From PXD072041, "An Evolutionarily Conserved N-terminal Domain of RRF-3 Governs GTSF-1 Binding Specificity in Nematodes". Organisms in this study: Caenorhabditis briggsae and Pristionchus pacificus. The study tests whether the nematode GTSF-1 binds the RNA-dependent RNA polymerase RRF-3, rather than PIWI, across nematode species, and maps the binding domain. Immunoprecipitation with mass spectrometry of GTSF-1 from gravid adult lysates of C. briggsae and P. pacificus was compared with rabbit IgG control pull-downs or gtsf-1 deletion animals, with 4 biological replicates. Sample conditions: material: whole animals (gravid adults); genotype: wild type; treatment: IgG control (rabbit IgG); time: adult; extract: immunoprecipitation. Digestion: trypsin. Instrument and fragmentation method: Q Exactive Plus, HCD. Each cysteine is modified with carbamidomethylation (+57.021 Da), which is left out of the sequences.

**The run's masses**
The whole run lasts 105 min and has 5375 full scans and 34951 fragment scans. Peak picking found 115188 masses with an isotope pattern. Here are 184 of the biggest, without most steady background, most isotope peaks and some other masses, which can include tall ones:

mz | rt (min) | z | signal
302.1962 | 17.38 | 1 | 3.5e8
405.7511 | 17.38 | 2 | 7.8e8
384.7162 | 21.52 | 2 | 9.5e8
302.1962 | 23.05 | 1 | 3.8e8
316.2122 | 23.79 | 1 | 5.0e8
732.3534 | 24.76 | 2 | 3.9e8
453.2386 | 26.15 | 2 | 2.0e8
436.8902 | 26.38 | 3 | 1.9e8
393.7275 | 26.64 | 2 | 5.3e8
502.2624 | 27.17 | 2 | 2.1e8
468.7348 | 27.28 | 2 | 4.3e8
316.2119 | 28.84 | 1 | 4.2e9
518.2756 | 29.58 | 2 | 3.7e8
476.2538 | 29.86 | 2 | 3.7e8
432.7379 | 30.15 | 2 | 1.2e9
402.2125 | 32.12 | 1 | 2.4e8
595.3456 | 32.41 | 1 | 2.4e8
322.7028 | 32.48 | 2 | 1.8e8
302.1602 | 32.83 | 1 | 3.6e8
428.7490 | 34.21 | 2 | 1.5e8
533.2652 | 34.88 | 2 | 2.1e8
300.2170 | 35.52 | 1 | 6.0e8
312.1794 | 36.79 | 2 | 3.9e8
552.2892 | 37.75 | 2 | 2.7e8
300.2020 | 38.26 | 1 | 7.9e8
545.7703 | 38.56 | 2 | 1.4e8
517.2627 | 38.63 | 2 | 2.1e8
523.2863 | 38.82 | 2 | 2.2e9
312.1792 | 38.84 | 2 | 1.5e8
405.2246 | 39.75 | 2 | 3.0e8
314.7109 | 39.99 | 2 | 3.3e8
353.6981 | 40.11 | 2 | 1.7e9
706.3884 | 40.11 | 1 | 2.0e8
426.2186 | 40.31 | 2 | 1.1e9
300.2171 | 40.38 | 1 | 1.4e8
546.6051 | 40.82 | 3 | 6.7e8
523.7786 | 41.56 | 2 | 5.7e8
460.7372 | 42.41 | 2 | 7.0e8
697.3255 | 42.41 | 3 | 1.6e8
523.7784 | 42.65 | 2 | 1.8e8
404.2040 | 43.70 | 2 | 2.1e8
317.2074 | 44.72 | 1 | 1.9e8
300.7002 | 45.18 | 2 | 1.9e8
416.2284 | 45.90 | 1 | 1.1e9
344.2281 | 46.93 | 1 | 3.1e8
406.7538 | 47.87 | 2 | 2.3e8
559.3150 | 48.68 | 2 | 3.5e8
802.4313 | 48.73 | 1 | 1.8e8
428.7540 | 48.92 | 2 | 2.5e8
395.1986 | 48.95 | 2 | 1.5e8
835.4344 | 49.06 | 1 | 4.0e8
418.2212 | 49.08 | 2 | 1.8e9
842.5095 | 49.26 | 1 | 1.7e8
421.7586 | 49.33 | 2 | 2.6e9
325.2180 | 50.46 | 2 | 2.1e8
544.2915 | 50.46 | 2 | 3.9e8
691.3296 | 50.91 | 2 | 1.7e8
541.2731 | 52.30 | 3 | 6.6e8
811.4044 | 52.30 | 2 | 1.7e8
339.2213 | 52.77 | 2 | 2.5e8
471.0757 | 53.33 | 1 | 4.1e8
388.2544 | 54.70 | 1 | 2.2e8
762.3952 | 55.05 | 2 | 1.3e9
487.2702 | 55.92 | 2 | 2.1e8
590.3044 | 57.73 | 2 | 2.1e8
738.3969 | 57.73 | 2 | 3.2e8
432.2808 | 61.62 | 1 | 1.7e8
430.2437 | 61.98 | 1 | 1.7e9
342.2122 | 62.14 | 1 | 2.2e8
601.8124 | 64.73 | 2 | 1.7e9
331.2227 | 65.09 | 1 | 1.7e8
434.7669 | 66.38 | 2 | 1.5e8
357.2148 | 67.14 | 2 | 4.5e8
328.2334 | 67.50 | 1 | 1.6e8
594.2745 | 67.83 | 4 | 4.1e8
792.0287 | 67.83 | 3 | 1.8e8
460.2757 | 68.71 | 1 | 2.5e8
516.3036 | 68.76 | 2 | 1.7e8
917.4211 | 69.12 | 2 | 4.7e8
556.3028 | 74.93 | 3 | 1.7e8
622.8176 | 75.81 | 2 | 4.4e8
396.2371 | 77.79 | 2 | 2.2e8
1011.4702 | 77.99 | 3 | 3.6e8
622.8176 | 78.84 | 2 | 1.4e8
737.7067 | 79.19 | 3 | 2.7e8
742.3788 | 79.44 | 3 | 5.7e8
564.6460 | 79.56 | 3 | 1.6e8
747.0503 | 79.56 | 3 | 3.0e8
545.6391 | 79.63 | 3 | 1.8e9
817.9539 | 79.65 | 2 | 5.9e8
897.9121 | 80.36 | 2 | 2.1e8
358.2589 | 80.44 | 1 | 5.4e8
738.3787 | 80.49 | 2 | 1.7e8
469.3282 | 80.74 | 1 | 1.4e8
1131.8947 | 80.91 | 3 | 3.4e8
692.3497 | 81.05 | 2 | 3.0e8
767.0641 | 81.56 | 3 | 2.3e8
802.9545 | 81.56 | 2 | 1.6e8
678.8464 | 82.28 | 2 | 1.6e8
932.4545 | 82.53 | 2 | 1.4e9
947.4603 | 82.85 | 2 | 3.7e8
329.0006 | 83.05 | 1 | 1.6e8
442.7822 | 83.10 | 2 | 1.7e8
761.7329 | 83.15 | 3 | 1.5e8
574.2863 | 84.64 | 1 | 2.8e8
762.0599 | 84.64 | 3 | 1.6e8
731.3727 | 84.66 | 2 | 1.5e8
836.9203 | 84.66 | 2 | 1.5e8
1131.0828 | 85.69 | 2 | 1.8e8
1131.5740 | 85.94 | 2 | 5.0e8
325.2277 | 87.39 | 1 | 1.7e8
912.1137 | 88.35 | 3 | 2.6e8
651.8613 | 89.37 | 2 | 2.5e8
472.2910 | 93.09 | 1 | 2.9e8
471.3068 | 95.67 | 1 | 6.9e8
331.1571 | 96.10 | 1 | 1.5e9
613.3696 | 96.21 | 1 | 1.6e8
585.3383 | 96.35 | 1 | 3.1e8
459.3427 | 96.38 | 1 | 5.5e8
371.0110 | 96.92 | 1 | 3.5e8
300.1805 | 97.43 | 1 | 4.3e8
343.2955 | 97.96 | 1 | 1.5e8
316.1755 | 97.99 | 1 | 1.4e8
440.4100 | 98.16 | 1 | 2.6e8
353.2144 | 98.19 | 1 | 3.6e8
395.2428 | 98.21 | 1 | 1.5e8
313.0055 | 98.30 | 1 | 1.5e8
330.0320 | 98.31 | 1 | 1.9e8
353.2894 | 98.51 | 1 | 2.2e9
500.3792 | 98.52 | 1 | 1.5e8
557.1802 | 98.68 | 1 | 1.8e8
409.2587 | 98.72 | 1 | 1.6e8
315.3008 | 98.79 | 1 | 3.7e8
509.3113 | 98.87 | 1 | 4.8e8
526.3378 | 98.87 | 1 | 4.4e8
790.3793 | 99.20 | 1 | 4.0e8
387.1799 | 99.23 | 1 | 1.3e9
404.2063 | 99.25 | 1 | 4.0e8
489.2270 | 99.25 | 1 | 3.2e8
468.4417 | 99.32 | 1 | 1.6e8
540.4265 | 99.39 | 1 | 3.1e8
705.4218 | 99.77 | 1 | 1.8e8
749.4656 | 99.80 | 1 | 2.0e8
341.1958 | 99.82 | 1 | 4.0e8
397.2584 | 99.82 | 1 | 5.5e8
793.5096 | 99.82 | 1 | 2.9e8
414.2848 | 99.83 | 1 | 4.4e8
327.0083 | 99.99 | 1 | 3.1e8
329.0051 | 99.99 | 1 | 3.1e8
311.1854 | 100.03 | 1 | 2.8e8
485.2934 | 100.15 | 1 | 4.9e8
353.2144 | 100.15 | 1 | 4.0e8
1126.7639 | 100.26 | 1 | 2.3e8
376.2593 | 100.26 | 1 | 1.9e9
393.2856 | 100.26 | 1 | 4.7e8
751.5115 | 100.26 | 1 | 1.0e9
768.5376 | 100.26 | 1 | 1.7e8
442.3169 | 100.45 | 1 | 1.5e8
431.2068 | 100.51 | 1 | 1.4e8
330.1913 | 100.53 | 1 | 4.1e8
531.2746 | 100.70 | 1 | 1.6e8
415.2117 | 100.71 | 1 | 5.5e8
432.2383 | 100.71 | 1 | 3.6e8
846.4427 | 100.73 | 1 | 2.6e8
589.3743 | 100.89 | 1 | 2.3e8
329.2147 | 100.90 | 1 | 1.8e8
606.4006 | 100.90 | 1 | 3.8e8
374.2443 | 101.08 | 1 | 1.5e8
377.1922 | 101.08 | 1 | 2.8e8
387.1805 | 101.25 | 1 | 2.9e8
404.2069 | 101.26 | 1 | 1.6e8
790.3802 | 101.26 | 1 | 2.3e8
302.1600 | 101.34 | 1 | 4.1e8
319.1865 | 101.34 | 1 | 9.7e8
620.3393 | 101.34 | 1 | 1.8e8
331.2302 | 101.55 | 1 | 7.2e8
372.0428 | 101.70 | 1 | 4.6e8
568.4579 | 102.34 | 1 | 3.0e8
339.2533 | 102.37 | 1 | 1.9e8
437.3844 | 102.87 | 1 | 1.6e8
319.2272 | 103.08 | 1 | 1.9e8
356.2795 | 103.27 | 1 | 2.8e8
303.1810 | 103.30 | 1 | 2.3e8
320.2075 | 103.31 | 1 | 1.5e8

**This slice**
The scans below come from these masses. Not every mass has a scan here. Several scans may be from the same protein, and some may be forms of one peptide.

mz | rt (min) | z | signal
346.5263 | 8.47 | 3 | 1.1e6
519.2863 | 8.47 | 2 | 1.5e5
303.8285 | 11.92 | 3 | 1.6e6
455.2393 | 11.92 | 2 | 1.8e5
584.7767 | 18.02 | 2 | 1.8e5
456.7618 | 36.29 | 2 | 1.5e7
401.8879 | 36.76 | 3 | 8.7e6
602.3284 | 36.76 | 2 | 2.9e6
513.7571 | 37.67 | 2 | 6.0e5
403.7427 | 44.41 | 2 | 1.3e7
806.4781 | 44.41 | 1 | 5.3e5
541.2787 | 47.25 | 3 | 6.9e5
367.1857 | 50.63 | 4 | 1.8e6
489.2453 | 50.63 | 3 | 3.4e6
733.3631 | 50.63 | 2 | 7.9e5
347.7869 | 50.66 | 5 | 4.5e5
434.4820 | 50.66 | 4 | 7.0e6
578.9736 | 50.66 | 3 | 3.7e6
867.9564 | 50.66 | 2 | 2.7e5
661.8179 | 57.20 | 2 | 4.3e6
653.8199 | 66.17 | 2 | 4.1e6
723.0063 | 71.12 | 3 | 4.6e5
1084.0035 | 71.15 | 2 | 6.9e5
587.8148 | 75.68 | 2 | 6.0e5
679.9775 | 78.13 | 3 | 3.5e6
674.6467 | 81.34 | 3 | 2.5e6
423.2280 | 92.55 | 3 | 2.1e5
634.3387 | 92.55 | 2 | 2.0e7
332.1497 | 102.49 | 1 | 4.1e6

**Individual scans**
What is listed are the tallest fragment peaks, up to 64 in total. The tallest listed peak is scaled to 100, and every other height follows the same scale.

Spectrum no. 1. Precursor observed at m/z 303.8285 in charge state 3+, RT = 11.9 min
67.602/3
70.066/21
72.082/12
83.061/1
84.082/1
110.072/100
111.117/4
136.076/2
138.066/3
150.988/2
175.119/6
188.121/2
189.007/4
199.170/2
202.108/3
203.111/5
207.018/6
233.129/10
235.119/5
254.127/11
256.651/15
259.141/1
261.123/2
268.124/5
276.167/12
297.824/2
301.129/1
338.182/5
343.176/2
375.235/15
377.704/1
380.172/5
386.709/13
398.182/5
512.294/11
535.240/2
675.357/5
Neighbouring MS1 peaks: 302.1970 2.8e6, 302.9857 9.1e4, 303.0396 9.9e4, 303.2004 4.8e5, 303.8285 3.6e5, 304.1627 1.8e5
Peak labels:
175.119,y(1)
276.167,y(2)
375.235,y(3)
188.121,y(3)²⁺
512.294,y(4)
256.651,y(4)²⁺
675.357,y(5)
338.182,y(5)²⁺
386.709,y(6)²⁺
235.119,b(2)
398.182,b(3)
535.240,b(4)
268.124,b(4)²⁺
259.141,y(2)-NH3
377.704,y(6)-H2O²⁺
380.172,b(3)-H2O
297.824,prec-H2O³⁺
233.129,int. PY-CO
261.123,int. PY
301.129,int. YH
70.066,Imm-P
72.082,Imm-V
110.072,Imm-H
136.076,Imm-Y
Proposed sequence: HPYHVTR (99%)
From: Large ribosomal subunit protein uL16 (WBGene00275354, A0A2A6BG98, Pristionchus pacificus)

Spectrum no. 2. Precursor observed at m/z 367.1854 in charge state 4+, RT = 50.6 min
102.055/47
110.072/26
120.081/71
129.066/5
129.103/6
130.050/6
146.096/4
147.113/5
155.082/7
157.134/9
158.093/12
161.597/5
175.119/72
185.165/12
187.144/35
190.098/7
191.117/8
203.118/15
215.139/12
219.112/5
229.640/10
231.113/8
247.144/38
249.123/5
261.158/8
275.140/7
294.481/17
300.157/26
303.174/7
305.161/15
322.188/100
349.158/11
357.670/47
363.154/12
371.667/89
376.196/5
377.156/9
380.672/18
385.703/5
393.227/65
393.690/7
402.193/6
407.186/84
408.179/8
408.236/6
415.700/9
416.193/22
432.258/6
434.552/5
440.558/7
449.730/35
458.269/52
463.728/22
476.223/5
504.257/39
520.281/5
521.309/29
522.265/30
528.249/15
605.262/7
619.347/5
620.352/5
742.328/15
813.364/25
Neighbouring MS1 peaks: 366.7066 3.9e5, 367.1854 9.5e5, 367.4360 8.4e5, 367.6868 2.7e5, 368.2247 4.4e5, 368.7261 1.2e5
Peak labels:
175.119,y(1)
322.188,y(2)
161.597,y(2)²⁺
393.227,y(3)
522.265,y(4)
380.672,b(6)²⁺
416.193,b(7)²⁺
158.093,y(1)-NH3
305.161,y(2)-NH3
376.196,y(3)-NH3
504.257,y(4)-H2O
377.156,b(3)-H2O
476.223,b(4)-H2O
605.262,b(5)-H2O
742.328,b(6)-H2O
371.667,b(6)-H2O²⁺
813.364,b(7)-H2O
407.186,b(7)-H2O²⁺
463.728,b(8)-H2O²⁺
528.249,b(9)-H2O²⁺
102.055,a(1)
191.117,int. AF-CO
219.112,int. AF
110.072,Imm-H
120.081,Imm-F
Proposed sequence: EQHVEHAIEAFR (99%)
From: Large ribosomal subunit protein uL16 (WBGene00275354, A0A2A6BG98, Pristionchus pacificus)

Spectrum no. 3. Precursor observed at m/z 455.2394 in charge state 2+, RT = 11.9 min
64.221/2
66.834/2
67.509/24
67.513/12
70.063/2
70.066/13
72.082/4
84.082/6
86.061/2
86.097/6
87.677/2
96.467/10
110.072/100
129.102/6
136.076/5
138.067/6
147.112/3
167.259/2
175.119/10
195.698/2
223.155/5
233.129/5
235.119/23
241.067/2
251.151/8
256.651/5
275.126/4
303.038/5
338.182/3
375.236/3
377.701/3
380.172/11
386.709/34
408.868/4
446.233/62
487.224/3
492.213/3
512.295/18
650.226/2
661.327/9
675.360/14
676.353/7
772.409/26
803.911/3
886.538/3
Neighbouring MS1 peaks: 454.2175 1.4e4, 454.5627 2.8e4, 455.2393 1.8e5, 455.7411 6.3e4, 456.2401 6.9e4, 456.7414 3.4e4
Same neutral mass as scan 1, at another charge and at about the same time. The peaks in common include scan 1's b(2), y(1), y(3), y(4), y(4)²⁺, y(5), y(5)²⁺ and y(6)²⁺.
Peak labels:
175.119,y(1)
375.236,y(3)
512.295,y(4)
256.651,y(4)²⁺
675.360,y(5)
338.182,y(5)²⁺
772.409,y(6)
386.709,y(6)²⁺
235.119,b(2)
377.701,y(6)-H2O²⁺
380.172,b(3)-H2O
446.233,prec-H2O²⁺
70.066,Imm-P
72.082,Imm-V
110.072,Imm-H
136.076,Imm-Y
Proposed sequence: HPYHVTR (95%)
From: Large ribosomal subunit protein uL16 (WBGene00275354, A0A2A6BG98, Pristionchus pacificus)

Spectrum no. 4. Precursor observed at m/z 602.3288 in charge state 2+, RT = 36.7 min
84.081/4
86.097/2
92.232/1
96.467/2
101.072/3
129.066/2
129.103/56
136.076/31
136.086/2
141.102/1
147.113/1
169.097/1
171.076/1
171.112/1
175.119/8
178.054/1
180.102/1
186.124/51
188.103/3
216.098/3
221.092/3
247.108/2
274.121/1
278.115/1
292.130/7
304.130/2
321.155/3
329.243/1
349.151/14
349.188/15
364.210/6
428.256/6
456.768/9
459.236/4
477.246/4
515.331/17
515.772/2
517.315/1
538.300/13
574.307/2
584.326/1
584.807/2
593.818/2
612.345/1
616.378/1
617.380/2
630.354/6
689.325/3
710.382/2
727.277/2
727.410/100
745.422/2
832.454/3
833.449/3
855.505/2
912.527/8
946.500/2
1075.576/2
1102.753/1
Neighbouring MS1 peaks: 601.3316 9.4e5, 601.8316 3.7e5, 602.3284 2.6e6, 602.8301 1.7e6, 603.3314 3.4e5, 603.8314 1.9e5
Peak labels:
175.119,y(1)
515.331,y(5)
630.354,y(6)
727.410,y(7)
364.210,y(7)²⁺
855.505,y(8)
428.256,y(8)²⁺
912.527,y(9)
456.768,y(9)²⁺
538.300,y(10)²⁺
129.066,b(2)
292.130,b(3)
349.151,b(4)
477.246,b(5)
689.325,b(7)
710.382,y(7)-NH3
274.121,b(3)-H2O
459.236,b(5)-H2O
101.072,a(2)
321.155,a(4)
593.818,prec-NH3²⁺
171.112,int. GL
186.124,int. GK
221.092,int. YG
349.188,int. YGK
84.081,Imm-K-NH3
86.097,Imm-L/I
136.076,Imm-Y
Proposed sequence: GAYGKPN(deam)GLVAR (99%)
From: Large ribosomal subunit protein uL16 (WBGene00275354, A0A2A6BG98, Pristionchus pacificus)

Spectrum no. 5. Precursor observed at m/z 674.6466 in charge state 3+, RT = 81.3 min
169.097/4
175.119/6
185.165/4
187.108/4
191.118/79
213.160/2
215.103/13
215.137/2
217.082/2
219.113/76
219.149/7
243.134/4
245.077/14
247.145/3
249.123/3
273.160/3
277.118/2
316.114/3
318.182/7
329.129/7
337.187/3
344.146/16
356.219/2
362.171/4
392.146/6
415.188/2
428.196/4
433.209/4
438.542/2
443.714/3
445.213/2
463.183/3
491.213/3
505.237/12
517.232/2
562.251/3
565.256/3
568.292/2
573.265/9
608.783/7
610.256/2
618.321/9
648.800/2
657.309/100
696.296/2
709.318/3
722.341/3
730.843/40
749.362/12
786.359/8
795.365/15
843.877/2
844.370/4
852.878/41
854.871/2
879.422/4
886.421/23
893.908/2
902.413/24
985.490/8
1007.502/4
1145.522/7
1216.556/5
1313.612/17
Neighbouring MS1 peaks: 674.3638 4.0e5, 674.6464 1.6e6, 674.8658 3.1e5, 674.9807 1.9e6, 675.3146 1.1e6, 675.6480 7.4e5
Peak labels:
175.119,y(1)
505.237,y(4)
618.321,y(5)
749.362,y(6)
886.421,y(7)
443.714,y(7)²⁺
985.490,y(8)
1145.522,y(9)
573.265,y(9)²⁺
1216.556,y(10)
608.783,y(10)²⁺
1313.612,y(11)
657.309,y(11)²⁺
730.843,y(12)²⁺
795.365,y(13)²⁺
852.878,y(14)²⁺
902.413,y(15)²⁺
219.113,b(2)
318.182,b(3)
433.209,b(4)
562.251,b(5)
709.318,b(6)
648.800,y(11)-NH3²⁺
786.359,y(13)-H2O²⁺
843.877,y(14)-H2O²⁺
844.370,y(14)-NH3²⁺
191.118,a(2)
169.097,int. PA
187.108,int. VD-CO
215.103,int. VD
217.082,int. DE-CO
219.149,int. FV-CO
245.077,int. DE
247.145,int. FV
249.123,int. EF-CO
277.118,int. EF
329.129,int. PAC
344.146,int. VDE
362.171,int. FVD
392.146,int. DEF
428.196,int. PACV
491.213,int. FVDE
565.256,int. PACVH
696.296,int. PACVHM
Proposed sequence: AFVDEFPACVHMISNER (99%)
From: Large ribosomal subunit protein uL16 (WBGene00275354, A0A2A6BG98, Pristionchus pacificus)

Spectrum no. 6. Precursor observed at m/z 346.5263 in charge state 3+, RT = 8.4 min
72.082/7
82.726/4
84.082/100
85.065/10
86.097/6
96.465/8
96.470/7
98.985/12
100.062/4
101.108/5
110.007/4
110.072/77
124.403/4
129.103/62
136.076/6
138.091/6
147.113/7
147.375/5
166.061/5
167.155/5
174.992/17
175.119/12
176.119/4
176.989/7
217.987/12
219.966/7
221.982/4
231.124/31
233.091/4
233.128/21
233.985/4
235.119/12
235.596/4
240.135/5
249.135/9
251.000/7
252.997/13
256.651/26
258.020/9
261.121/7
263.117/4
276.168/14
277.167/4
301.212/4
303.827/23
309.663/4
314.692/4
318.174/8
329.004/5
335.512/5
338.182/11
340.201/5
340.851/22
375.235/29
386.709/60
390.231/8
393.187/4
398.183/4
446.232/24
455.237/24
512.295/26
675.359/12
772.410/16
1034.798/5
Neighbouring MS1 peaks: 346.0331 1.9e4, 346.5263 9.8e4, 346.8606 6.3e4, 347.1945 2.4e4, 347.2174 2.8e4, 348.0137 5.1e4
Compared with scan 3, this peptide measures about 128.09 Da heavier. The peaks in common include scan 3's y(1), y(3), y(4), y(4)²⁺, y(5), y(5)²⁺, y(6) and y(6)²⁺.
Peak labels:
175.119,y(1)
276.168,y(2)
375.235,y(3)
512.295,y(4)
256.651,y(4)²⁺
675.359,y(5)
338.182,y(5)²⁺
772.410,y(6)
386.709,y(6)²⁺
455.237,y(7)²⁺
303.827,y(7)³⁺
446.232,y(7)-H2O²⁺
249.135,b(2)-NH3
101.108,a(1)
340.851,prec-NH3³⁺
233.128,int. PY-CO
235.119,int. HP
261.121,int. PY
398.183,int. HPY
72.082,Imm-V
84.082,Imm-K-NH3
110.072,Imm-H
136.076,Imm-Y
Proposed sequence: KHPYHVTR (99%)
From: Large ribosomal subunit protein uL16 (WBGene00275354, A0A2A6BG98, Pristionchus pacificus)

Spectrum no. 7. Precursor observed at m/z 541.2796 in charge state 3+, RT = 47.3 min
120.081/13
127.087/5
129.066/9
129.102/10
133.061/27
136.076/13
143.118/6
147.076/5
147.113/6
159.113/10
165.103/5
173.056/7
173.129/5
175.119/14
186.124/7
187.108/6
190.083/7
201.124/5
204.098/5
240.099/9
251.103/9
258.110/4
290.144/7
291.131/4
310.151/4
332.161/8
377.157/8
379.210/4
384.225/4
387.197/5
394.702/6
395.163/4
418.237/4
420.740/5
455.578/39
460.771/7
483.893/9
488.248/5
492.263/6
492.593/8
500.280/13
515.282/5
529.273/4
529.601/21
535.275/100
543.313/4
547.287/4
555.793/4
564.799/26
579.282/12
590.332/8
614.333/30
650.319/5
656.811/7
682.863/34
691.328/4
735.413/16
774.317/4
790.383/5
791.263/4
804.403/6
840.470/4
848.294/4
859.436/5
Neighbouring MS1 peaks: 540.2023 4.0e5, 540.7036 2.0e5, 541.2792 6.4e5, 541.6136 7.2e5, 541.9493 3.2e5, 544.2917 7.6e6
Peak labels:
175.119,y(1)
500.280,y(8)²⁺
564.799,y(9)²⁺
614.333,y(10)²⁺
682.863,y(11)²⁺
455.578,y(11)³⁺
258.110,b(2)
395.163,b(3)
555.793,y(9)-H2O²⁺
240.099,b(2)-H2O
377.157,b(3)-H2O
535.275,prec-H2O³⁺
120.081,Imm-F
Proposed sequence: EQHVEHAIEAFRR (90%)
From: Large ribosomal subunit protein uL16 (WBGene00275354, A0A2A6BG98, Pristionchus pacificus)

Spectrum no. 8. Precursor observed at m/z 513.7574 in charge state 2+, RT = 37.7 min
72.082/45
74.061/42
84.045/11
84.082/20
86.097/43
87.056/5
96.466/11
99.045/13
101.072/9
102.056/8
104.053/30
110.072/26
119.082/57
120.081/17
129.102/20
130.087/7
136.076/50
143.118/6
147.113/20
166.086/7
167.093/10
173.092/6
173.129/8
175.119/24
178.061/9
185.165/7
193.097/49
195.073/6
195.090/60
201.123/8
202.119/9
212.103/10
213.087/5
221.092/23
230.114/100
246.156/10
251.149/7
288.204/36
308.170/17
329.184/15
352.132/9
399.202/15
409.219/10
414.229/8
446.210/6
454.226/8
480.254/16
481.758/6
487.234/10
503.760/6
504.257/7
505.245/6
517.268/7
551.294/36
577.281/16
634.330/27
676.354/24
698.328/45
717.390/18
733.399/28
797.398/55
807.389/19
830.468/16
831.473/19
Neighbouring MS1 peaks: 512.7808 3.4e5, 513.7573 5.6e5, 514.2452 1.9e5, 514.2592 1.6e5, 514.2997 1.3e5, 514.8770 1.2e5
Peak labels:
175.119,y(1)
409.219,y(3)
480.254,y(4)
551.294,y(5)
698.328,y(6)
797.398,y(7)
399.202,y(7)²⁺
230.114,b(2)
329.184,b(3)
634.330,y(6)-CH4SO
733.399,y(7)-CH4SO
454.226,y(8)-H2O²⁺
212.103,b(2)-H2O
213.087,b(2)-NH3
74.061,a(1)
202.119,a(2)
481.758,prec-CH4SO²⁺
505.245,prec-NH3²⁺
446.210,int. QVM(ox)A
72.082,Imm-V
84.045,Imm-Q-NH3
101.072,Imm-Q
104.053,Imm-M
120.081,Imm-F
Proposed sequence: TQVM(ox)AASFR (99%)
From: Transaldolase (tald-1, A8WR39, Caenorhabditis briggsae)

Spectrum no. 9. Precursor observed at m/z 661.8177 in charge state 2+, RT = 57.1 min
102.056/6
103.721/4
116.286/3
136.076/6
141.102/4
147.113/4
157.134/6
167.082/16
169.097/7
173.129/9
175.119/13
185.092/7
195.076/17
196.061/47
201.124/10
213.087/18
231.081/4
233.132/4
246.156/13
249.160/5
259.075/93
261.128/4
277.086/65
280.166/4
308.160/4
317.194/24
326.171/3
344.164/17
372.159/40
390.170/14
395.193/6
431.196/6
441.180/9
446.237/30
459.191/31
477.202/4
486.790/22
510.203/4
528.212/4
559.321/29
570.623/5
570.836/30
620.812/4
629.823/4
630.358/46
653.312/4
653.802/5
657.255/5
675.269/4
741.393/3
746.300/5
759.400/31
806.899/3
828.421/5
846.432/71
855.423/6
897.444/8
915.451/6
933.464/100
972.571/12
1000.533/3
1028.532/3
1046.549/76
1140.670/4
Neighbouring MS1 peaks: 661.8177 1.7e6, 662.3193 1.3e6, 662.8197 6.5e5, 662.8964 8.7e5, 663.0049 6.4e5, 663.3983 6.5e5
Peak labels:
175.119,y(1)
246.156,y(2)
317.194,y(3)
446.237,y(4)
559.321,y(5)
630.358,y(6)
759.400,y(7)
846.432,y(8)
933.464,y(9)
1046.549,y(10)
277.086,b(2)
390.170,b(3)
477.202,b(4)
741.393,y(7)-H2O
828.421,y(8)-H2O
915.451,y(9)-H2O
1028.532,y(10)-H2O
213.087,b(2)-CH4SO
259.075,b(2)-H2O
326.171,b(3)-CH4SO
372.159,b(3)-H2O
459.191,b(4)-H2O
675.269,b(6)-H2O
746.300,b(7)-H2O
102.056,a(1)
173.129,int. LS-CO
201.124,int. LS
233.132,int. M(ox)L-CO
261.128,int. M(ox)L
Proposed sequence: EM(ox)LSSEALEAAR (99%)
From: Large ribosomal subunit protein uL16 (WBGene00275354, A0A2A6BG98, Pristionchus pacificus)

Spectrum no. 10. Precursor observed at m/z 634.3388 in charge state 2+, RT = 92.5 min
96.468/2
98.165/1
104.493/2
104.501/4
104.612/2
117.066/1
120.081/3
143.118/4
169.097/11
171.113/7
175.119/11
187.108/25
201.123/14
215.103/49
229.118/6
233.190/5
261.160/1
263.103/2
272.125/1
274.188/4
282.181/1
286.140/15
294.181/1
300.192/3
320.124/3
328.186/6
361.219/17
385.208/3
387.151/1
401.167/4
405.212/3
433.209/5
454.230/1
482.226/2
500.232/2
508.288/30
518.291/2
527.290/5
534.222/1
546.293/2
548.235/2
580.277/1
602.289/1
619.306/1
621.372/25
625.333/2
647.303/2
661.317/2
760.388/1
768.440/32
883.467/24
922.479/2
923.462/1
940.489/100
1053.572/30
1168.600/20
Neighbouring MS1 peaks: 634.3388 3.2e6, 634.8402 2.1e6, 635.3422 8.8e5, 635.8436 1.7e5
Peak labels:
175.119,y(1)
274.188,y(2)
361.219,y(3)
508.288,y(4)
621.372,y(5)
768.440,y(6)
883.467,y(7)
940.489,y(8)
1053.572,y(9)
527.290,y(9)²⁺
1168.600,y(10)
215.103,b(2)
328.186,b(3)
385.208,b(4)
500.232,b(5)
647.303,b(6)
760.388,b(7)
922.479,y(8)-H2O
923.462,y(8)-NH3
482.226,b(5)-H2O
187.108,a(2)
300.192,a(3)
619.306,a(6)
625.333,prec-H2O²⁺
143.118,int. IG-CO
171.113,int. IG
201.123,int. DI-CO
229.118,int. DI
261.160,int. FL
263.103,int. DF
286.140,int. DIG
320.124,int. GDF
401.167,int. DIGD
433.209,int. IGDF
120.081,Imm-F
Proposed sequence: VDIGDFLFSVR (99%)
From: Large ribosomal subunit protein uL16 (WBGene00275354, A0A2A6BG98, Pristionchus pacificus)

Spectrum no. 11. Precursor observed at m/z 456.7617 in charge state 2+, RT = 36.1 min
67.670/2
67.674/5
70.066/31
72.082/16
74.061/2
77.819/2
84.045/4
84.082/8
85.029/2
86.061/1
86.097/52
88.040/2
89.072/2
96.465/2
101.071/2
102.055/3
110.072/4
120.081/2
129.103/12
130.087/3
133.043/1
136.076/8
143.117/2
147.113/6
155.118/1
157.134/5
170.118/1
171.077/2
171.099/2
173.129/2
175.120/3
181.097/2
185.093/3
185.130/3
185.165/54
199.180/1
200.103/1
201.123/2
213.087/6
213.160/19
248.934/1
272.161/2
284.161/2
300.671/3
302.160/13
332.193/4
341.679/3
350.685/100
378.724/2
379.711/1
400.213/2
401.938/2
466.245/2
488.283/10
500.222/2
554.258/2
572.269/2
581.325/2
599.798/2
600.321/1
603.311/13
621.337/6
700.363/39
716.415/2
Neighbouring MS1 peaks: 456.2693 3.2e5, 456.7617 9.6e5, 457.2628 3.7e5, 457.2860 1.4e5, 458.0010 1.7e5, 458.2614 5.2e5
Peak labels:
147.113,y(1)
332.193,y(3)
488.283,y(5)
603.311,y(6)
302.160,y(6)²⁺
700.363,y(7)
350.685,y(7)²⁺
213.160,b(2)
581.325,b(6)
129.103,y(1)-H2O
130.087,y(1)-NH3
201.123,y(2)-NH3
341.679,y(7)-H2O²⁺
185.165,a(2)
185.093,int. PD-CO
213.087,int. PD
554.258,int. PDGVNA
70.066,Imm-P
72.082,Imm-V
84.082,Imm-K-NH3
86.097,Imm-L/I
88.040,Imm-D
Proposed sequence: LVPDGVNAK (99%)
From: Large ribosomal subunit protein uL16 (WBGene00275354, A0A2A6BG98, Pristionchus pacificus)

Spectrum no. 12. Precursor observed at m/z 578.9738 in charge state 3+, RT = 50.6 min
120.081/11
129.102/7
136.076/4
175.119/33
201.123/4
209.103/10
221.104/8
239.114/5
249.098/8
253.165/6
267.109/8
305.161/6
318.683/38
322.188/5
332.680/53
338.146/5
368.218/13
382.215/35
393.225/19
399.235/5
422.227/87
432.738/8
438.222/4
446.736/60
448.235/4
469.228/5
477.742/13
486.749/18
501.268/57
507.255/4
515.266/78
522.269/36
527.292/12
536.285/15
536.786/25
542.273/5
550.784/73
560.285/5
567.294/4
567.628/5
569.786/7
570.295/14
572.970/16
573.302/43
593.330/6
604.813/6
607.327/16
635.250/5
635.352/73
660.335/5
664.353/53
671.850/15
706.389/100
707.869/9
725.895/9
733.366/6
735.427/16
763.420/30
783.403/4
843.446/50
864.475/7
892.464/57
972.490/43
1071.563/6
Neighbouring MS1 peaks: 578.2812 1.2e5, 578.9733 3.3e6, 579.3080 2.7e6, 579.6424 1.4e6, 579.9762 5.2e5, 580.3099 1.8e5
Compared with scan 2, the neutral mass is about 269.19 Da heavier. Recurring here: scan 2's y(1), y(2), y(3) and y(4). Moved by the same mass, divided by the ion's charge: scan 2's b(6)²⁺ to 515.266 (b(8)²⁺ here), b(7)²⁺ to 550.784 (b(9)²⁺ here).
Peak labels:
175.119,y(1)
322.188,y(2)
393.225,y(3)
522.269,y(4)
635.352,y(5)
706.389,y(6)
843.446,y(7)
422.227,y(7)²⁺
972.490,y(8)
486.749,y(8)²⁺
1071.563,y(9)
536.285,y(9)²⁺
604.813,y(10)²⁺
733.366,y(12)²⁺
399.235,b(3)
527.292,b(4)
664.353,b(5)
332.680,b(5)²⁺
763.420,b(6)
382.215,b(6)²⁺
892.464,b(7)
446.736,b(7)²⁺
515.266,b(8)²⁺
550.784,b(9)²⁺
607.327,b(10)²⁺
671.850,b(11)²⁺
305.161,y(2)-NH3
477.742,y(8)-H2O²⁺
660.335,y(11)-NH3²⁺
253.165,b(2)-NH3
438.222,b(7)-NH3²⁺
542.273,b(9)-NH3²⁺
735.427,a(6)
864.475,a(7)
572.970,prec-H2O³⁺
573.302,prec-NH3³⁺
209.103,int. HA
239.114,int. EH-CO
249.098,int. EH-H2O
267.109,int. EH
338.146,int. EHA
120.081,Imm-F
Proposed sequence: LREQHVEHAIEAFR (99%)
From: Large ribosomal subunit protein uL16 (WBGene00275354, A0A2A6BG98, Pristionchus pacificus)

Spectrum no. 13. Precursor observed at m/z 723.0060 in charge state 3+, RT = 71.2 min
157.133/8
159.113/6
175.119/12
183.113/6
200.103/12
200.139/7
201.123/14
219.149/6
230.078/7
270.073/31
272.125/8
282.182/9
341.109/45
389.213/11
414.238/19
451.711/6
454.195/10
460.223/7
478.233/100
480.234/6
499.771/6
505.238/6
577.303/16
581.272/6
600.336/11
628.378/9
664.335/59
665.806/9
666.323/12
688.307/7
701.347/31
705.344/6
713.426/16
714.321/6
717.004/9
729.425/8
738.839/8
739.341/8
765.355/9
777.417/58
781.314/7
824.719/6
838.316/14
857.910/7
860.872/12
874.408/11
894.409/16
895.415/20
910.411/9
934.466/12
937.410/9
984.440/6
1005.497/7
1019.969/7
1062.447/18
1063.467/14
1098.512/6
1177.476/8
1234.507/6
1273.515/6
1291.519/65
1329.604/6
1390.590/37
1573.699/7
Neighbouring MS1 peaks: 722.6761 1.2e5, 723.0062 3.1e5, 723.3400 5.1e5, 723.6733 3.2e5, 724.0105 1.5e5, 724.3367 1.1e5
Peak labels:
175.119,y(1)
505.238,y(4)
765.355,y(6)
451.711,y(7)²⁺
1329.604,y(11)
738.839,y(12)²⁺
860.872,y(14)²⁺
910.411,y(15)²⁺
200.139,b(2)
934.466,b(8)
1005.497,b(9)
183.113,b(2)-NH3
701.347,prec-CH4SO³⁺
717.004,prec-NH3³⁺
739.341,y(12)²⁺ iso1
Proposed sequence: KAFVDEFPACVHM(ox)ISNER selected as M+1 (90%)
From: Large ribosomal subunit protein uL16 (WBGene00275354, A0A2A6BG98, Pristionchus pacificus)

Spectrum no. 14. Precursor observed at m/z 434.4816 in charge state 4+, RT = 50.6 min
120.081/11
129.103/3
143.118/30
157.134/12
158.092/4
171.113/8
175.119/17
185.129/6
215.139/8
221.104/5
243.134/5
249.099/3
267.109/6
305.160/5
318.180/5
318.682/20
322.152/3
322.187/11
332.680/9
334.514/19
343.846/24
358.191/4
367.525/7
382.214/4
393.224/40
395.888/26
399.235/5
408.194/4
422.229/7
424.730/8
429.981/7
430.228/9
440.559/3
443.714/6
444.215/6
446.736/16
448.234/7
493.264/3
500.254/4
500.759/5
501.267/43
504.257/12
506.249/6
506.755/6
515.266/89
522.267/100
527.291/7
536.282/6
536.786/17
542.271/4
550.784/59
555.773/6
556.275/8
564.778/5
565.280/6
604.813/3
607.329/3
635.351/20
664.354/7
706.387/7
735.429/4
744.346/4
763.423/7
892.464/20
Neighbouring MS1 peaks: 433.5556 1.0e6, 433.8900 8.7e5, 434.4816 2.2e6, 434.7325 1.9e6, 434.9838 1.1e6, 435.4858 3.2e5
The same neutral mass as scan 12, at another charge and at about the same time. Recurring here: that scan's y(2), y(3), y(4), y(5), y(6), y(7)²⁺, y(9)²⁺ and y(10)²⁺.
Peak labels:
175.119,y(1)
322.187,y(2)
393.224,y(3)
522.267,y(4)
635.351,y(5)
318.180,y(5)²⁺
706.387,y(6)
422.229,y(7)²⁺
536.282,y(9)²⁺
604.813,y(10)²⁺
399.235,b(3)
527.291,b(4)
664.354,b(5)
332.680,b(5)²⁺
763.423,b(6)
382.214,b(6)²⁺
892.464,b(7)
446.736,b(7)²⁺
515.266,b(8)²⁺
343.846,b(8)³⁺
550.784,b(9)²⁺
367.525,b(9)³⁺
607.329,b(10)²⁺
448.234,b(11)³⁺
158.092,y(1)-NH3
305.160,y(2)-NH3
504.257,y(4)-H2O
506.755,b(8)-NH3²⁺
542.271,b(9)-NH3²⁺
735.429,a(6)
429.981,prec-H2O⁴⁺
430.228,prec-NH3⁴⁺
157.134,int. AI-CO
185.129,int. AI
215.139,int. IE-CO
243.134,int. IE
249.099,int. EH-H2O
267.109,int. EH
120.081,Imm-F
Proposed sequence: LREQHVEHAIEAFR (99%)
From: Large ribosomal subunit protein uL16 (WBGene00275354, A0A2A6BG98, Pristionchus pacificus)

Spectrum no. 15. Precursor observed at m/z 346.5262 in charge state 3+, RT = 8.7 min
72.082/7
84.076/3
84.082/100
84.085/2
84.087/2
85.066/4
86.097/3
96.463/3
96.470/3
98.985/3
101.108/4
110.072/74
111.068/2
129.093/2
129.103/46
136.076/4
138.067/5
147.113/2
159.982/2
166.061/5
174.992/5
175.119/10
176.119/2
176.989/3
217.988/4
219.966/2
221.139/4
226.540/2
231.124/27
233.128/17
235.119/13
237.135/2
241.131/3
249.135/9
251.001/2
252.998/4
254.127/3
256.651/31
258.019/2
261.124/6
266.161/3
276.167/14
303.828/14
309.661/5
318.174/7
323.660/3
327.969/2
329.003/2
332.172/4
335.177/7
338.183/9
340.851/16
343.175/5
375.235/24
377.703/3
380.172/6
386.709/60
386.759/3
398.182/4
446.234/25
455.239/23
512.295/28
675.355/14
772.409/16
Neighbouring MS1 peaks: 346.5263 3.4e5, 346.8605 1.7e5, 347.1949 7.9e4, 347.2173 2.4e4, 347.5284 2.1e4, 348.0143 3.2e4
Same precursor as scan 6 and at about the same time. The peaks in common include scan 6's y(4), y(4)²⁺, y(5), y(5)²⁺, y(6), y(6)²⁺, y(7)²⁺ and y(7)³⁺.
Peak labels:
175.119,y(1)
276.167,y(2)
375.235,y(3)
512.295,y(4)
256.651,y(4)²⁺
675.355,y(5)
338.183,y(5)²⁺
772.409,y(6)
386.709,y(6)²⁺
455.239,y(7)²⁺
303.828,y(7)³⁺
266.161,b(2)
332.172,b(5)²⁺
377.703,y(6)-H2O²⁺
446.234,y(7)-H2O²⁺
249.135,b(2)-NH3
323.660,b(5)-NH3²⁺
101.108,a(1)
340.851,prec-NH3³⁺
233.128,int. PY-CO
235.119,int. HP
237.135,int. HV
261.124,int. PY
398.182,int. HPY
72.082,Imm-V
84.082,Imm-K-NH3
110.072,Imm-H
136.076,Imm-Y
Proposed sequence: KHPYHVTR (99%)
From: Large ribosomal subunit protein uL16 (WBGene00275354, A0A2A6BG98, Pristionchus pacificus)

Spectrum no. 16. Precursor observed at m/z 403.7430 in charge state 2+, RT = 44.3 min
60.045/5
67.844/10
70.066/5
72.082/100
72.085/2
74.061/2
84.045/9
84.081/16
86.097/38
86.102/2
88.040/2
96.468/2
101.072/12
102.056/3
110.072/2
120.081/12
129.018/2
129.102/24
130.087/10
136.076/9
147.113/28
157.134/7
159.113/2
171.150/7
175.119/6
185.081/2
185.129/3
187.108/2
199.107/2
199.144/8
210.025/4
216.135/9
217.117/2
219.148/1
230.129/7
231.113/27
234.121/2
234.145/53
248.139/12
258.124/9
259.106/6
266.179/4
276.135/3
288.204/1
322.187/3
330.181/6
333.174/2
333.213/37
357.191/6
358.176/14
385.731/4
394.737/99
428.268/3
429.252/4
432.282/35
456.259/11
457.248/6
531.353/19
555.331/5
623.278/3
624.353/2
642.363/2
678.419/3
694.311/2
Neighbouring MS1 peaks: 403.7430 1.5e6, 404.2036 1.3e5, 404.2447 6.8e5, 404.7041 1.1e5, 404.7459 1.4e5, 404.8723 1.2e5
Peak labels:
147.113,y(1)
234.145,y(2)
333.213,y(3)
432.282,y(4)
531.353,y(5)
266.179,y(5)²⁺
678.419,y(6)
276.135,b(2)
129.102,y(1)-H2O
130.087,y(1)-NH3
216.135,y(2)-H2O
217.117,y(2)-NH3
258.124,b(2)-H2O
259.106,b(2)-NH3
357.191,b(3)-H2O
358.176,b(3)-NH3
456.259,b(4)-H2O
457.248,b(4)-NH3
555.331,b(5)-H2O
642.363,b(6)-H2O
101.072,a(1)
248.139,a(2)
394.737,prec-H2O²⁺
159.113,int. VS-CO
171.150,int. VV-CO
187.108,int. VS
199.144,int. VV
60.045,Imm-S
72.082,Imm-V
84.045,Imm-Q-NH3
84.081,Imm-K-NH3
120.081,Imm-F
Proposed sequence: QFVVVSK (99%)
From: Large ribosomal subunit protein uL16 (WBGene00275354, A0A2A6BG98, Pristionchus pacificus)

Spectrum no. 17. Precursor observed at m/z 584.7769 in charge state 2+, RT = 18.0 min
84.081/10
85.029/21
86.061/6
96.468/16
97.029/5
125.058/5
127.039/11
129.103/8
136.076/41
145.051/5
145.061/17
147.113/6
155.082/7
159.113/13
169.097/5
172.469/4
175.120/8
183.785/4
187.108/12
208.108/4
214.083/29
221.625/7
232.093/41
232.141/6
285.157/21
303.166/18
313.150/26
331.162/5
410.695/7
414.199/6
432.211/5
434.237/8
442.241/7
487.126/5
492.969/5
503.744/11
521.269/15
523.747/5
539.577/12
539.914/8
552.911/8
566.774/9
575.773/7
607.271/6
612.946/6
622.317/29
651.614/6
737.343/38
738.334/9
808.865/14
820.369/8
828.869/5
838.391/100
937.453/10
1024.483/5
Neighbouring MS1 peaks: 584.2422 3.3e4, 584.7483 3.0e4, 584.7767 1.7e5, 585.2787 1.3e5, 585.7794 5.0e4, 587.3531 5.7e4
Peak labels:
175.120,y(1)
434.237,y(4)
521.269,y(5)
622.317,y(6)
737.343,y(7)
838.391,y(8)
937.453,y(9)
145.061,b(2)
232.093,b(3)
331.162,b(4)
432.211,b(5)
410.695,y(8)-H2O²⁺
503.744,y(10)-H2O²⁺
214.083,b(3)-H2O
313.150,b(4)-H2O
414.199,b(5)-H2O
303.166,a(4)
575.773,prec-H2O²⁺
159.113,int. SV-CO
169.097,int. SV-H2O
187.108,int. SV
Proposed sequence: SGSVTDTSTSAR (99%)
From: SEC7 domain-containing protein (WBGene00101375, A0A8R1UA88, Pristionchus pacificus)

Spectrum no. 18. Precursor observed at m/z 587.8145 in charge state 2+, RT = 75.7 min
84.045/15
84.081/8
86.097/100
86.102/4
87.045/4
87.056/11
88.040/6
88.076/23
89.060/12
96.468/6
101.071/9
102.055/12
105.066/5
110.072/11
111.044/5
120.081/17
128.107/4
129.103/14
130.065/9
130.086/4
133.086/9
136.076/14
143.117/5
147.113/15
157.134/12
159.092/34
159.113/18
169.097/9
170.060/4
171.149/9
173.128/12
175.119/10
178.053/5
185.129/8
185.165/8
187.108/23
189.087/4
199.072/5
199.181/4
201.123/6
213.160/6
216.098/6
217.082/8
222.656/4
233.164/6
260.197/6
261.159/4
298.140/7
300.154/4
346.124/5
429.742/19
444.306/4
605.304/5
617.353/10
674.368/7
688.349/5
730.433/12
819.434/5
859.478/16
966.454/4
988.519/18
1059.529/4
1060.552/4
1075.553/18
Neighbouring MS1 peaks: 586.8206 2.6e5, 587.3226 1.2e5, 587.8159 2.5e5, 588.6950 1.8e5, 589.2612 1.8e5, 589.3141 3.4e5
Peak labels:
175.119,y(1)
859.478,y(7)
988.519,y(8)
1075.553,y(9)
187.108,b(2)
169.097,b(2)-H2O
298.140,b(3)-H2O
159.113,a(2)
84.045,Imm-E-H2O
84.081,Imm-K-NH3
86.097,Imm-L/I
102.055,Imm-E
159.092,Imm-W
Proposed sequence: VSEWEKGLAR (60%); something unlisted (40%)
From: Dnj-14 (WBGene00103200, A0A2A6BEH2, Pristionchus pacificus), if the peptide is right

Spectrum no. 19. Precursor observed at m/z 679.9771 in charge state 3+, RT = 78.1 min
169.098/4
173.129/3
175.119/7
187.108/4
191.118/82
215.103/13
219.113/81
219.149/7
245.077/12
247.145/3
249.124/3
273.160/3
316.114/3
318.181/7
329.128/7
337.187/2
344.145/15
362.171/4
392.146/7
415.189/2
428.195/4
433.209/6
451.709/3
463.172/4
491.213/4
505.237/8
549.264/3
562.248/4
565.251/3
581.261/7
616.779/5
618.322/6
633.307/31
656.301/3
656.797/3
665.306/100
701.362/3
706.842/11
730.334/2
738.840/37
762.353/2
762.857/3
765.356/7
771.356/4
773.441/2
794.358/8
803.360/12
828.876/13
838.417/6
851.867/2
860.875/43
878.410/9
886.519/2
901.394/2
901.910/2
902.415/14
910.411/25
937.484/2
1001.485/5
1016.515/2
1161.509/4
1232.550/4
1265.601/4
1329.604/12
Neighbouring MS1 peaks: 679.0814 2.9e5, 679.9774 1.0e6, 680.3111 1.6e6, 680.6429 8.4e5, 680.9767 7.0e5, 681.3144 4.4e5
Relative to scan 5, the neutral mass is about 15.99 Da heavier. The peaks in common include scan 5's b(2), b(3), b(4), b(5), y(1), y(4) and y(5). Shifted by that mass, divided by the ion's charge: scan 5's y(6) to 765.356, y(7) to 902.415, y(7)²⁺ to 451.709, y(8) to 1001.485, y(9) to 1161.509.
Peak labels:
175.119,y(1)
505.237,y(4)
618.322,y(5)
765.356,y(6)
902.415,y(7)
451.709,y(7)²⁺
1001.485,y(8)
1161.509,y(9)
581.261,y(9)²⁺
1232.550,y(10)
616.779,y(10)²⁺
1329.604,y(11)
665.306,y(11)²⁺
738.840,y(12)²⁺
803.360,y(13)²⁺
860.875,y(14)²⁺
910.411,y(15)²⁺
219.113,b(2)
318.181,b(3)
433.209,b(4)
562.248,b(5)
701.362,y(6)-CH4SO
838.417,y(7)-CH4SO
937.484,y(8)-CH4SO
549.264,y(9)-CH4SO²⁺
1265.601,y(11)-CH4SO
633.307,y(11)-CH4SO²⁺
656.301,y(11)-H2O²⁺
656.797,y(11)-NH3²⁺
706.842,y(12)-CH4SO²⁺
794.358,y(13)-H2O²⁺
828.876,y(14)-CH4SO²⁺
851.867,y(14)-H2O²⁺
878.410,y(15)-CH4SO²⁺
191.118,a(2)
169.098,int. PA
187.108,int. VD-CO
215.103,int. VD
219.149,int. FV-CO
245.077,int. DE
247.145,int. FV
329.128,int. PAC
344.145,int. VDE
362.171,int. FVD
392.146,int. DEF
428.195,int. PACV
491.213,int. FVDE
Proposed sequence: AFVDEFPACVHM(ox)ISNER (99%)
From: Large ribosomal subunit protein uL16 (WBGene00275354, A0A2A6BG98, Pristionchus pacificus)

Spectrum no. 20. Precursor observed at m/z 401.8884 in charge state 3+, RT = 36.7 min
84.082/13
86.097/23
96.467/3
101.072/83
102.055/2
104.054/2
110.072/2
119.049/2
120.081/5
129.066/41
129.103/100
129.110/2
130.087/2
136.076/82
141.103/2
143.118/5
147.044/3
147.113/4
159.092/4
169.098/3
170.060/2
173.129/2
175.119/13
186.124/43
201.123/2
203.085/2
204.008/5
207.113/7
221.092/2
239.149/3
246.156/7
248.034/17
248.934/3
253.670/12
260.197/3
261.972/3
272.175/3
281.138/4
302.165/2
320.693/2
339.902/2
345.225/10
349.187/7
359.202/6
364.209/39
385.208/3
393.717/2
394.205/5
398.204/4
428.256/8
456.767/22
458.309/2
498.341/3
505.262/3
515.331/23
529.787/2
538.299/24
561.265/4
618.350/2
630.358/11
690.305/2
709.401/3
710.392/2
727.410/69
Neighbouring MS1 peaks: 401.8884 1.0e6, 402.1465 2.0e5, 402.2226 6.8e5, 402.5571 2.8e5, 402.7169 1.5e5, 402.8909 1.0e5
The same neutral mass as scan 4, at another charge and at about the same time. Recurring here: that scan's y(1), y(5), y(6), y(7), y(7)²⁺, y(8)²⁺, y(9)²⁺ and y(10)²⁺.
Peak labels:
175.119,y(1)
246.156,y(2)
345.225,y(3)
458.309,y(4)
515.331,y(5)
630.358,y(6)
727.410,y(7)
364.209,y(7)²⁺
428.256,y(8)²⁺
456.767,y(9)²⁺
538.299,y(10)²⁺
359.202,y(10)³⁺
129.066,b(2)
529.787,y(10)-NH3²⁺
101.072,a(2)
186.124,int. GK
221.092,int. YG
349.187,int. YGK
385.208,int. N(deam)GLV
398.204,int. GKPN(deam)
84.082,Imm-K-NH3
86.097,Imm-L/I
136.076,Imm-Y
Proposed sequence: GAYGKPN(deam)GLVAR (99%)
From: Large ribosomal subunit protein uL16 (WBGene00275354, A0A2A6BG98, Pristionchus pacificus)

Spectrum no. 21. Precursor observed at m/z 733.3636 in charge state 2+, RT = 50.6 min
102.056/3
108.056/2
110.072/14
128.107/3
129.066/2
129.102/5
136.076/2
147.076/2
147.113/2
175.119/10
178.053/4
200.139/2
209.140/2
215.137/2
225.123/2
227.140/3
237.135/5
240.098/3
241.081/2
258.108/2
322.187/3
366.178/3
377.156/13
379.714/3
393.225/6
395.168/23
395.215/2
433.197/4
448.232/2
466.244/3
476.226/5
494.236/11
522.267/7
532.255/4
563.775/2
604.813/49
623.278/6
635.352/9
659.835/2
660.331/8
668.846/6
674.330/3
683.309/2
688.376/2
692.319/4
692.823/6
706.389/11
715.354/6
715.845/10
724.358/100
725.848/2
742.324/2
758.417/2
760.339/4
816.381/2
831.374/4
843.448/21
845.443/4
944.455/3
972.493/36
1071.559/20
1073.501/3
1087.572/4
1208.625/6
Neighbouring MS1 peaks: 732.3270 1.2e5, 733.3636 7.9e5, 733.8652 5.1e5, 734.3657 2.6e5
The same neutral mass as scan 2, in a different charge state and at about the same time. Recurring here: scan 2's y(1), y(2), y(3) and y(4).
Peak labels:
175.119,y(1)
322.187,y(2)
393.225,y(3)
522.267,y(4)
635.352,y(5)
706.389,y(6)
843.448,y(7)
972.493,y(8)
1071.559,y(9)
1208.625,y(10)
604.813,y(10)²⁺
668.846,y(11)²⁺
258.108,b(2)
395.168,b(3)
494.236,b(4)
623.278,b(5)
760.339,b(6)
831.374,b(7)
944.455,b(8)
1073.501,b(9)
688.376,y(6)-H2O
659.835,y(11)-H2O²⁺
660.331,y(11)-NH3²⁺
240.098,b(2)-H2O
241.081,b(2)-NH3
377.156,b(3)-H2O
476.226,b(4)-H2O
742.324,b(6)-H2O
102.056,a(1)
466.244,a(4)
724.358,prec-H2O²⁺
209.140,int. HV-CO
237.135,int. HV
366.178,int. HVE
110.072,Imm-H
Proposed sequence: EQHVEHAIEAFR (99%)
From: Large ribosomal subunit protein uL16 (WBGene00275354, A0A2A6BG98, Pristionchus pacificus)

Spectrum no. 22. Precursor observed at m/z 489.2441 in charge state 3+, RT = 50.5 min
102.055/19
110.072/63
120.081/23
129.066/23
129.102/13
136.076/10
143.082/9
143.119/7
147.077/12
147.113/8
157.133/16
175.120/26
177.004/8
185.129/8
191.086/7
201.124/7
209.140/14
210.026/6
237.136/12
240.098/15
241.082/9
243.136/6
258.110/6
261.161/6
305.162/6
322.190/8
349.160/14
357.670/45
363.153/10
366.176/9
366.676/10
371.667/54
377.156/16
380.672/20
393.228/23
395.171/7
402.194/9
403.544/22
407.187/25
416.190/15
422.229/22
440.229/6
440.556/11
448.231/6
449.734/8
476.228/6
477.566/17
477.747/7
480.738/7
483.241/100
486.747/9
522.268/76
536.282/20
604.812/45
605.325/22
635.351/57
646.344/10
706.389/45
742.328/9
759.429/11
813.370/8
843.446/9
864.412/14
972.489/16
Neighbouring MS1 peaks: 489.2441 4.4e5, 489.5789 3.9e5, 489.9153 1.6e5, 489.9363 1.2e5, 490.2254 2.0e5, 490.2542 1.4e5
The same neutral mass as scan 2, in a different charge state and at about the same time. Shared peaks include that scan's b(6)²⁺, b(7)²⁺, y(1), y(2), y(3) and y(4).
Peak labels:
175.120,y(1)
322.190,y(2)
393.228,y(3)
522.268,y(4)
635.351,y(5)
706.389,y(6)
843.446,y(7)
422.229,y(7)²⁺
972.489,y(8)
486.747,y(8)²⁺
536.282,y(9)²⁺
604.812,y(10)²⁺
403.544,y(10)³⁺
258.110,b(2)
395.171,b(3)
380.672,b(6)²⁺
416.190,b(7)²⁺
305.162,y(2)-NH3
477.747,y(8)-H2O²⁺
240.098,b(2)-H2O
241.082,b(2)-NH3
377.156,b(3)-H2O
476.228,b(4)-H2O
742.328,b(6)-H2O
371.667,b(6)-H2O²⁺
813.370,b(7)-H2O
407.187,b(7)-H2O²⁺
102.055,a(1)
483.241,prec-H2O³⁺
157.133,int. AI-CO
185.129,int. AI
209.140,int. HV-CO
237.136,int. HV
243.136,int. IE
366.176,int. HVE
110.072,Imm-H
120.081,Imm-F
Proposed sequence: EQHVEHAIEAFR (99%)
From: Large ribosomal subunit protein uL16 (WBGene00275354, A0A2A6BG98, Pristionchus pacificus)

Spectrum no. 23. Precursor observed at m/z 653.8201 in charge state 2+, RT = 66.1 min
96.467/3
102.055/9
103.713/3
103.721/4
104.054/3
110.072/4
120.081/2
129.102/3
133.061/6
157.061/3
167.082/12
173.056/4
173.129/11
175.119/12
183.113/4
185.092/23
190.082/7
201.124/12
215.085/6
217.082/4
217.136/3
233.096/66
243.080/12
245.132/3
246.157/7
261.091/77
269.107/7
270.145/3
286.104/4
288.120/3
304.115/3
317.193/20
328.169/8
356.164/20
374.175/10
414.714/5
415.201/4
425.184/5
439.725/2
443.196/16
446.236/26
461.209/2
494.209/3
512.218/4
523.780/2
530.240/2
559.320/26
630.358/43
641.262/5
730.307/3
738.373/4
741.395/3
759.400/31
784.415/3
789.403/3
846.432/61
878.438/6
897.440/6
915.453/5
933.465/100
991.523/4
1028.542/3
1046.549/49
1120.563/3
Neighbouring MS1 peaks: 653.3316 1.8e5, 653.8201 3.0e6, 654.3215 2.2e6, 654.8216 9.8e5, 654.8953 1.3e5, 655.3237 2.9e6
Relative to scan 9, this peptide measures about 16.00 Da lighter. The peaks in common include scan 9's y(3), y(4), y(5), y(6), y(7), y(8), y(9) and y(10). Shifted by that mass: that scan's b(2) to 261.091, b(3) to 374.175, b(4) to 461.209.
Peak labels:
175.119,y(1)
246.157,y(2)
317.193,y(3)
446.236,y(4)
559.320,y(5)
630.358,y(6)
759.400,y(7)
846.432,y(8)
933.465,y(9)
1046.549,y(10)
523.780,y(10)²⁺
261.091,b(2)
374.175,b(3)
461.209,b(4)
741.395,y(7)-H2O
414.714,y(8)-H2O²⁺
915.453,y(9)-H2O
1028.542,y(10)-H2O
243.080,b(2)-H2O
356.164,b(3)-H2O
443.196,b(4)-H2O
730.307,b(7)-H2O
102.055,a(1)
233.096,a(2)
173.129,int. LS-CO
183.113,int. LS-H2O
201.124,int. LS
217.082,int. SE
217.136,int. ML-CO
245.132,int. ML
286.104,int. SSE-H2O
288.120,int. SEA
304.115,int. SSE
104.054,Imm-M
Proposed sequence: EMLSSEALEAAR (99%)
From: Large ribosomal subunit protein uL16 (WBGene00275354, A0A2A6BG98, Pristionchus pacificus)

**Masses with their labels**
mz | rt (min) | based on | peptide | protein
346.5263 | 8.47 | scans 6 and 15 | KHPYHVTR | Large ribosomal subunit protein uL16 (A0A2A6BG98)
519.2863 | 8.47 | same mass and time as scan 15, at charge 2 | KHPYHVTR | Large ribosomal subunit protein uL16 (A0A2A6BG98)
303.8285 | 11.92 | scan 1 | HPYHVTR | Large ribosomal subunit protein uL16 (A0A2A6BG98)
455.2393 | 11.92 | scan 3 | HPYHVTR | Large ribosomal subunit protein uL16 (A0A2A6BG98)
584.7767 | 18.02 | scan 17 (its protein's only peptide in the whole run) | SGSVTDTSTSAR | SEC7 domain-containing protein (A0A8R1UA88) (rests on one peptide)
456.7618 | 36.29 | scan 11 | LVPDGVNAK | Large ribosomal subunit protein uL16 (A0A2A6BG98)
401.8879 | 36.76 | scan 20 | GAYGKPN(deam)GLVAR | Large ribosomal subunit protein uL16 (A0A2A6BG98)
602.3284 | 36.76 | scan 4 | GAYGKPN(deam)GLVAR | Large ribosomal subunit protein uL16 (A0A2A6BG98)
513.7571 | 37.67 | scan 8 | TQVM(ox)AASFR | tald-1
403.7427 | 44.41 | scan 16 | QFVVVSK | Large ribosomal subunit protein uL16 (A0A2A6BG98)
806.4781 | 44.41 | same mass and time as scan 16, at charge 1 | QFVVVSK | Large ribosomal subunit protein uL16 (A0A2A6BG98)
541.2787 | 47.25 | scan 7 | EQHVEHAIEAFRR | Large ribosomal subunit protein uL16 (A0A2A6BG98)
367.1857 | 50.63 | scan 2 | EQHVEHAIEAFR | Large ribosomal subunit protein uL16 (A0A2A6BG98)
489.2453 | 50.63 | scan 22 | EQHVEHAIEAFR | Large ribosomal subunit protein uL16 (A0A2A6BG98)
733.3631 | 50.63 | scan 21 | EQHVEHAIEAFR | Large ribosomal subunit protein uL16 (A0A2A6BG98)
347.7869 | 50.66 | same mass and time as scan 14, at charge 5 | LREQHVEHAIEAFR | Large ribosomal subunit protein uL16 (A0A2A6BG98)
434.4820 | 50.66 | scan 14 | LREQHVEHAIEAFR | Large ribosomal subunit protein uL16 (A0A2A6BG98)
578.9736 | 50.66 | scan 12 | LREQHVEHAIEAFR | Large ribosomal subunit protein uL16 (A0A2A6BG98)
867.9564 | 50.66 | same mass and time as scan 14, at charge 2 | LREQHVEHAIEAFR | Large ribosomal subunit protein uL16 (A0A2A6BG98)
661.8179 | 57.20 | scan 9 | EM(ox)LSSEALEAAR | Large ribosomal subunit protein uL16 (A0A2A6BG98)
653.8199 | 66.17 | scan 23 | EMLSSEALEAAR | Large ribosomal subunit protein uL16 (A0A2A6BG98)
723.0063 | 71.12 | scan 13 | KAFVDEFPACVHM(ox)ISNER selected as M+1 | Large ribosomal subunit protein uL16 (A0A2A6BG98)
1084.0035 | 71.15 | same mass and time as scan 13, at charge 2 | KAFVDEFPACVHM(ox)ISNER selected as M+1 | Large ribosomal subunit protein uL16 (A0A2A6BG98)
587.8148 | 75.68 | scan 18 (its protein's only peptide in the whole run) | VSEWEKGLAR (uncertain) | Dnj-14 (A0A2A6BEH2), if the peptide is right (rests on one peptide)
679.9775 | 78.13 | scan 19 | AFVDEFPACVHM(ox)ISNER | Large ribosomal subunit protein uL16 (A0A2A6BG98)
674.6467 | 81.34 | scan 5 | AFVDEFPACVHMISNER | Large ribosomal subunit protein uL16 (A0A2A6BG98)
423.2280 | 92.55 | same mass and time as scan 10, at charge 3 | VDIGDFLFSVR | Large ribosomal subunit protein uL16 (A0A2A6BG98)
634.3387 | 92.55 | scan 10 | VDIGDFLFSVR | Large ribosomal subunit protein uL16 (A0A2A6BG98)
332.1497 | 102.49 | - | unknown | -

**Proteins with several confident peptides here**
- Scans 1, 2, 3, 4, 5, 6, 7, 9, 10, 11, 12, 13, 14, 15, 16, 19, 20, 21, 22 and 23: 12 peptides of Large ribosomal subunit protein uL16 (WBGene00275354, A0A2A6BG98, Pristionchus pacificus). These scans cover residues 40-69, 91-98, 117-154, 163-169 and 190-198 of its 214 residues.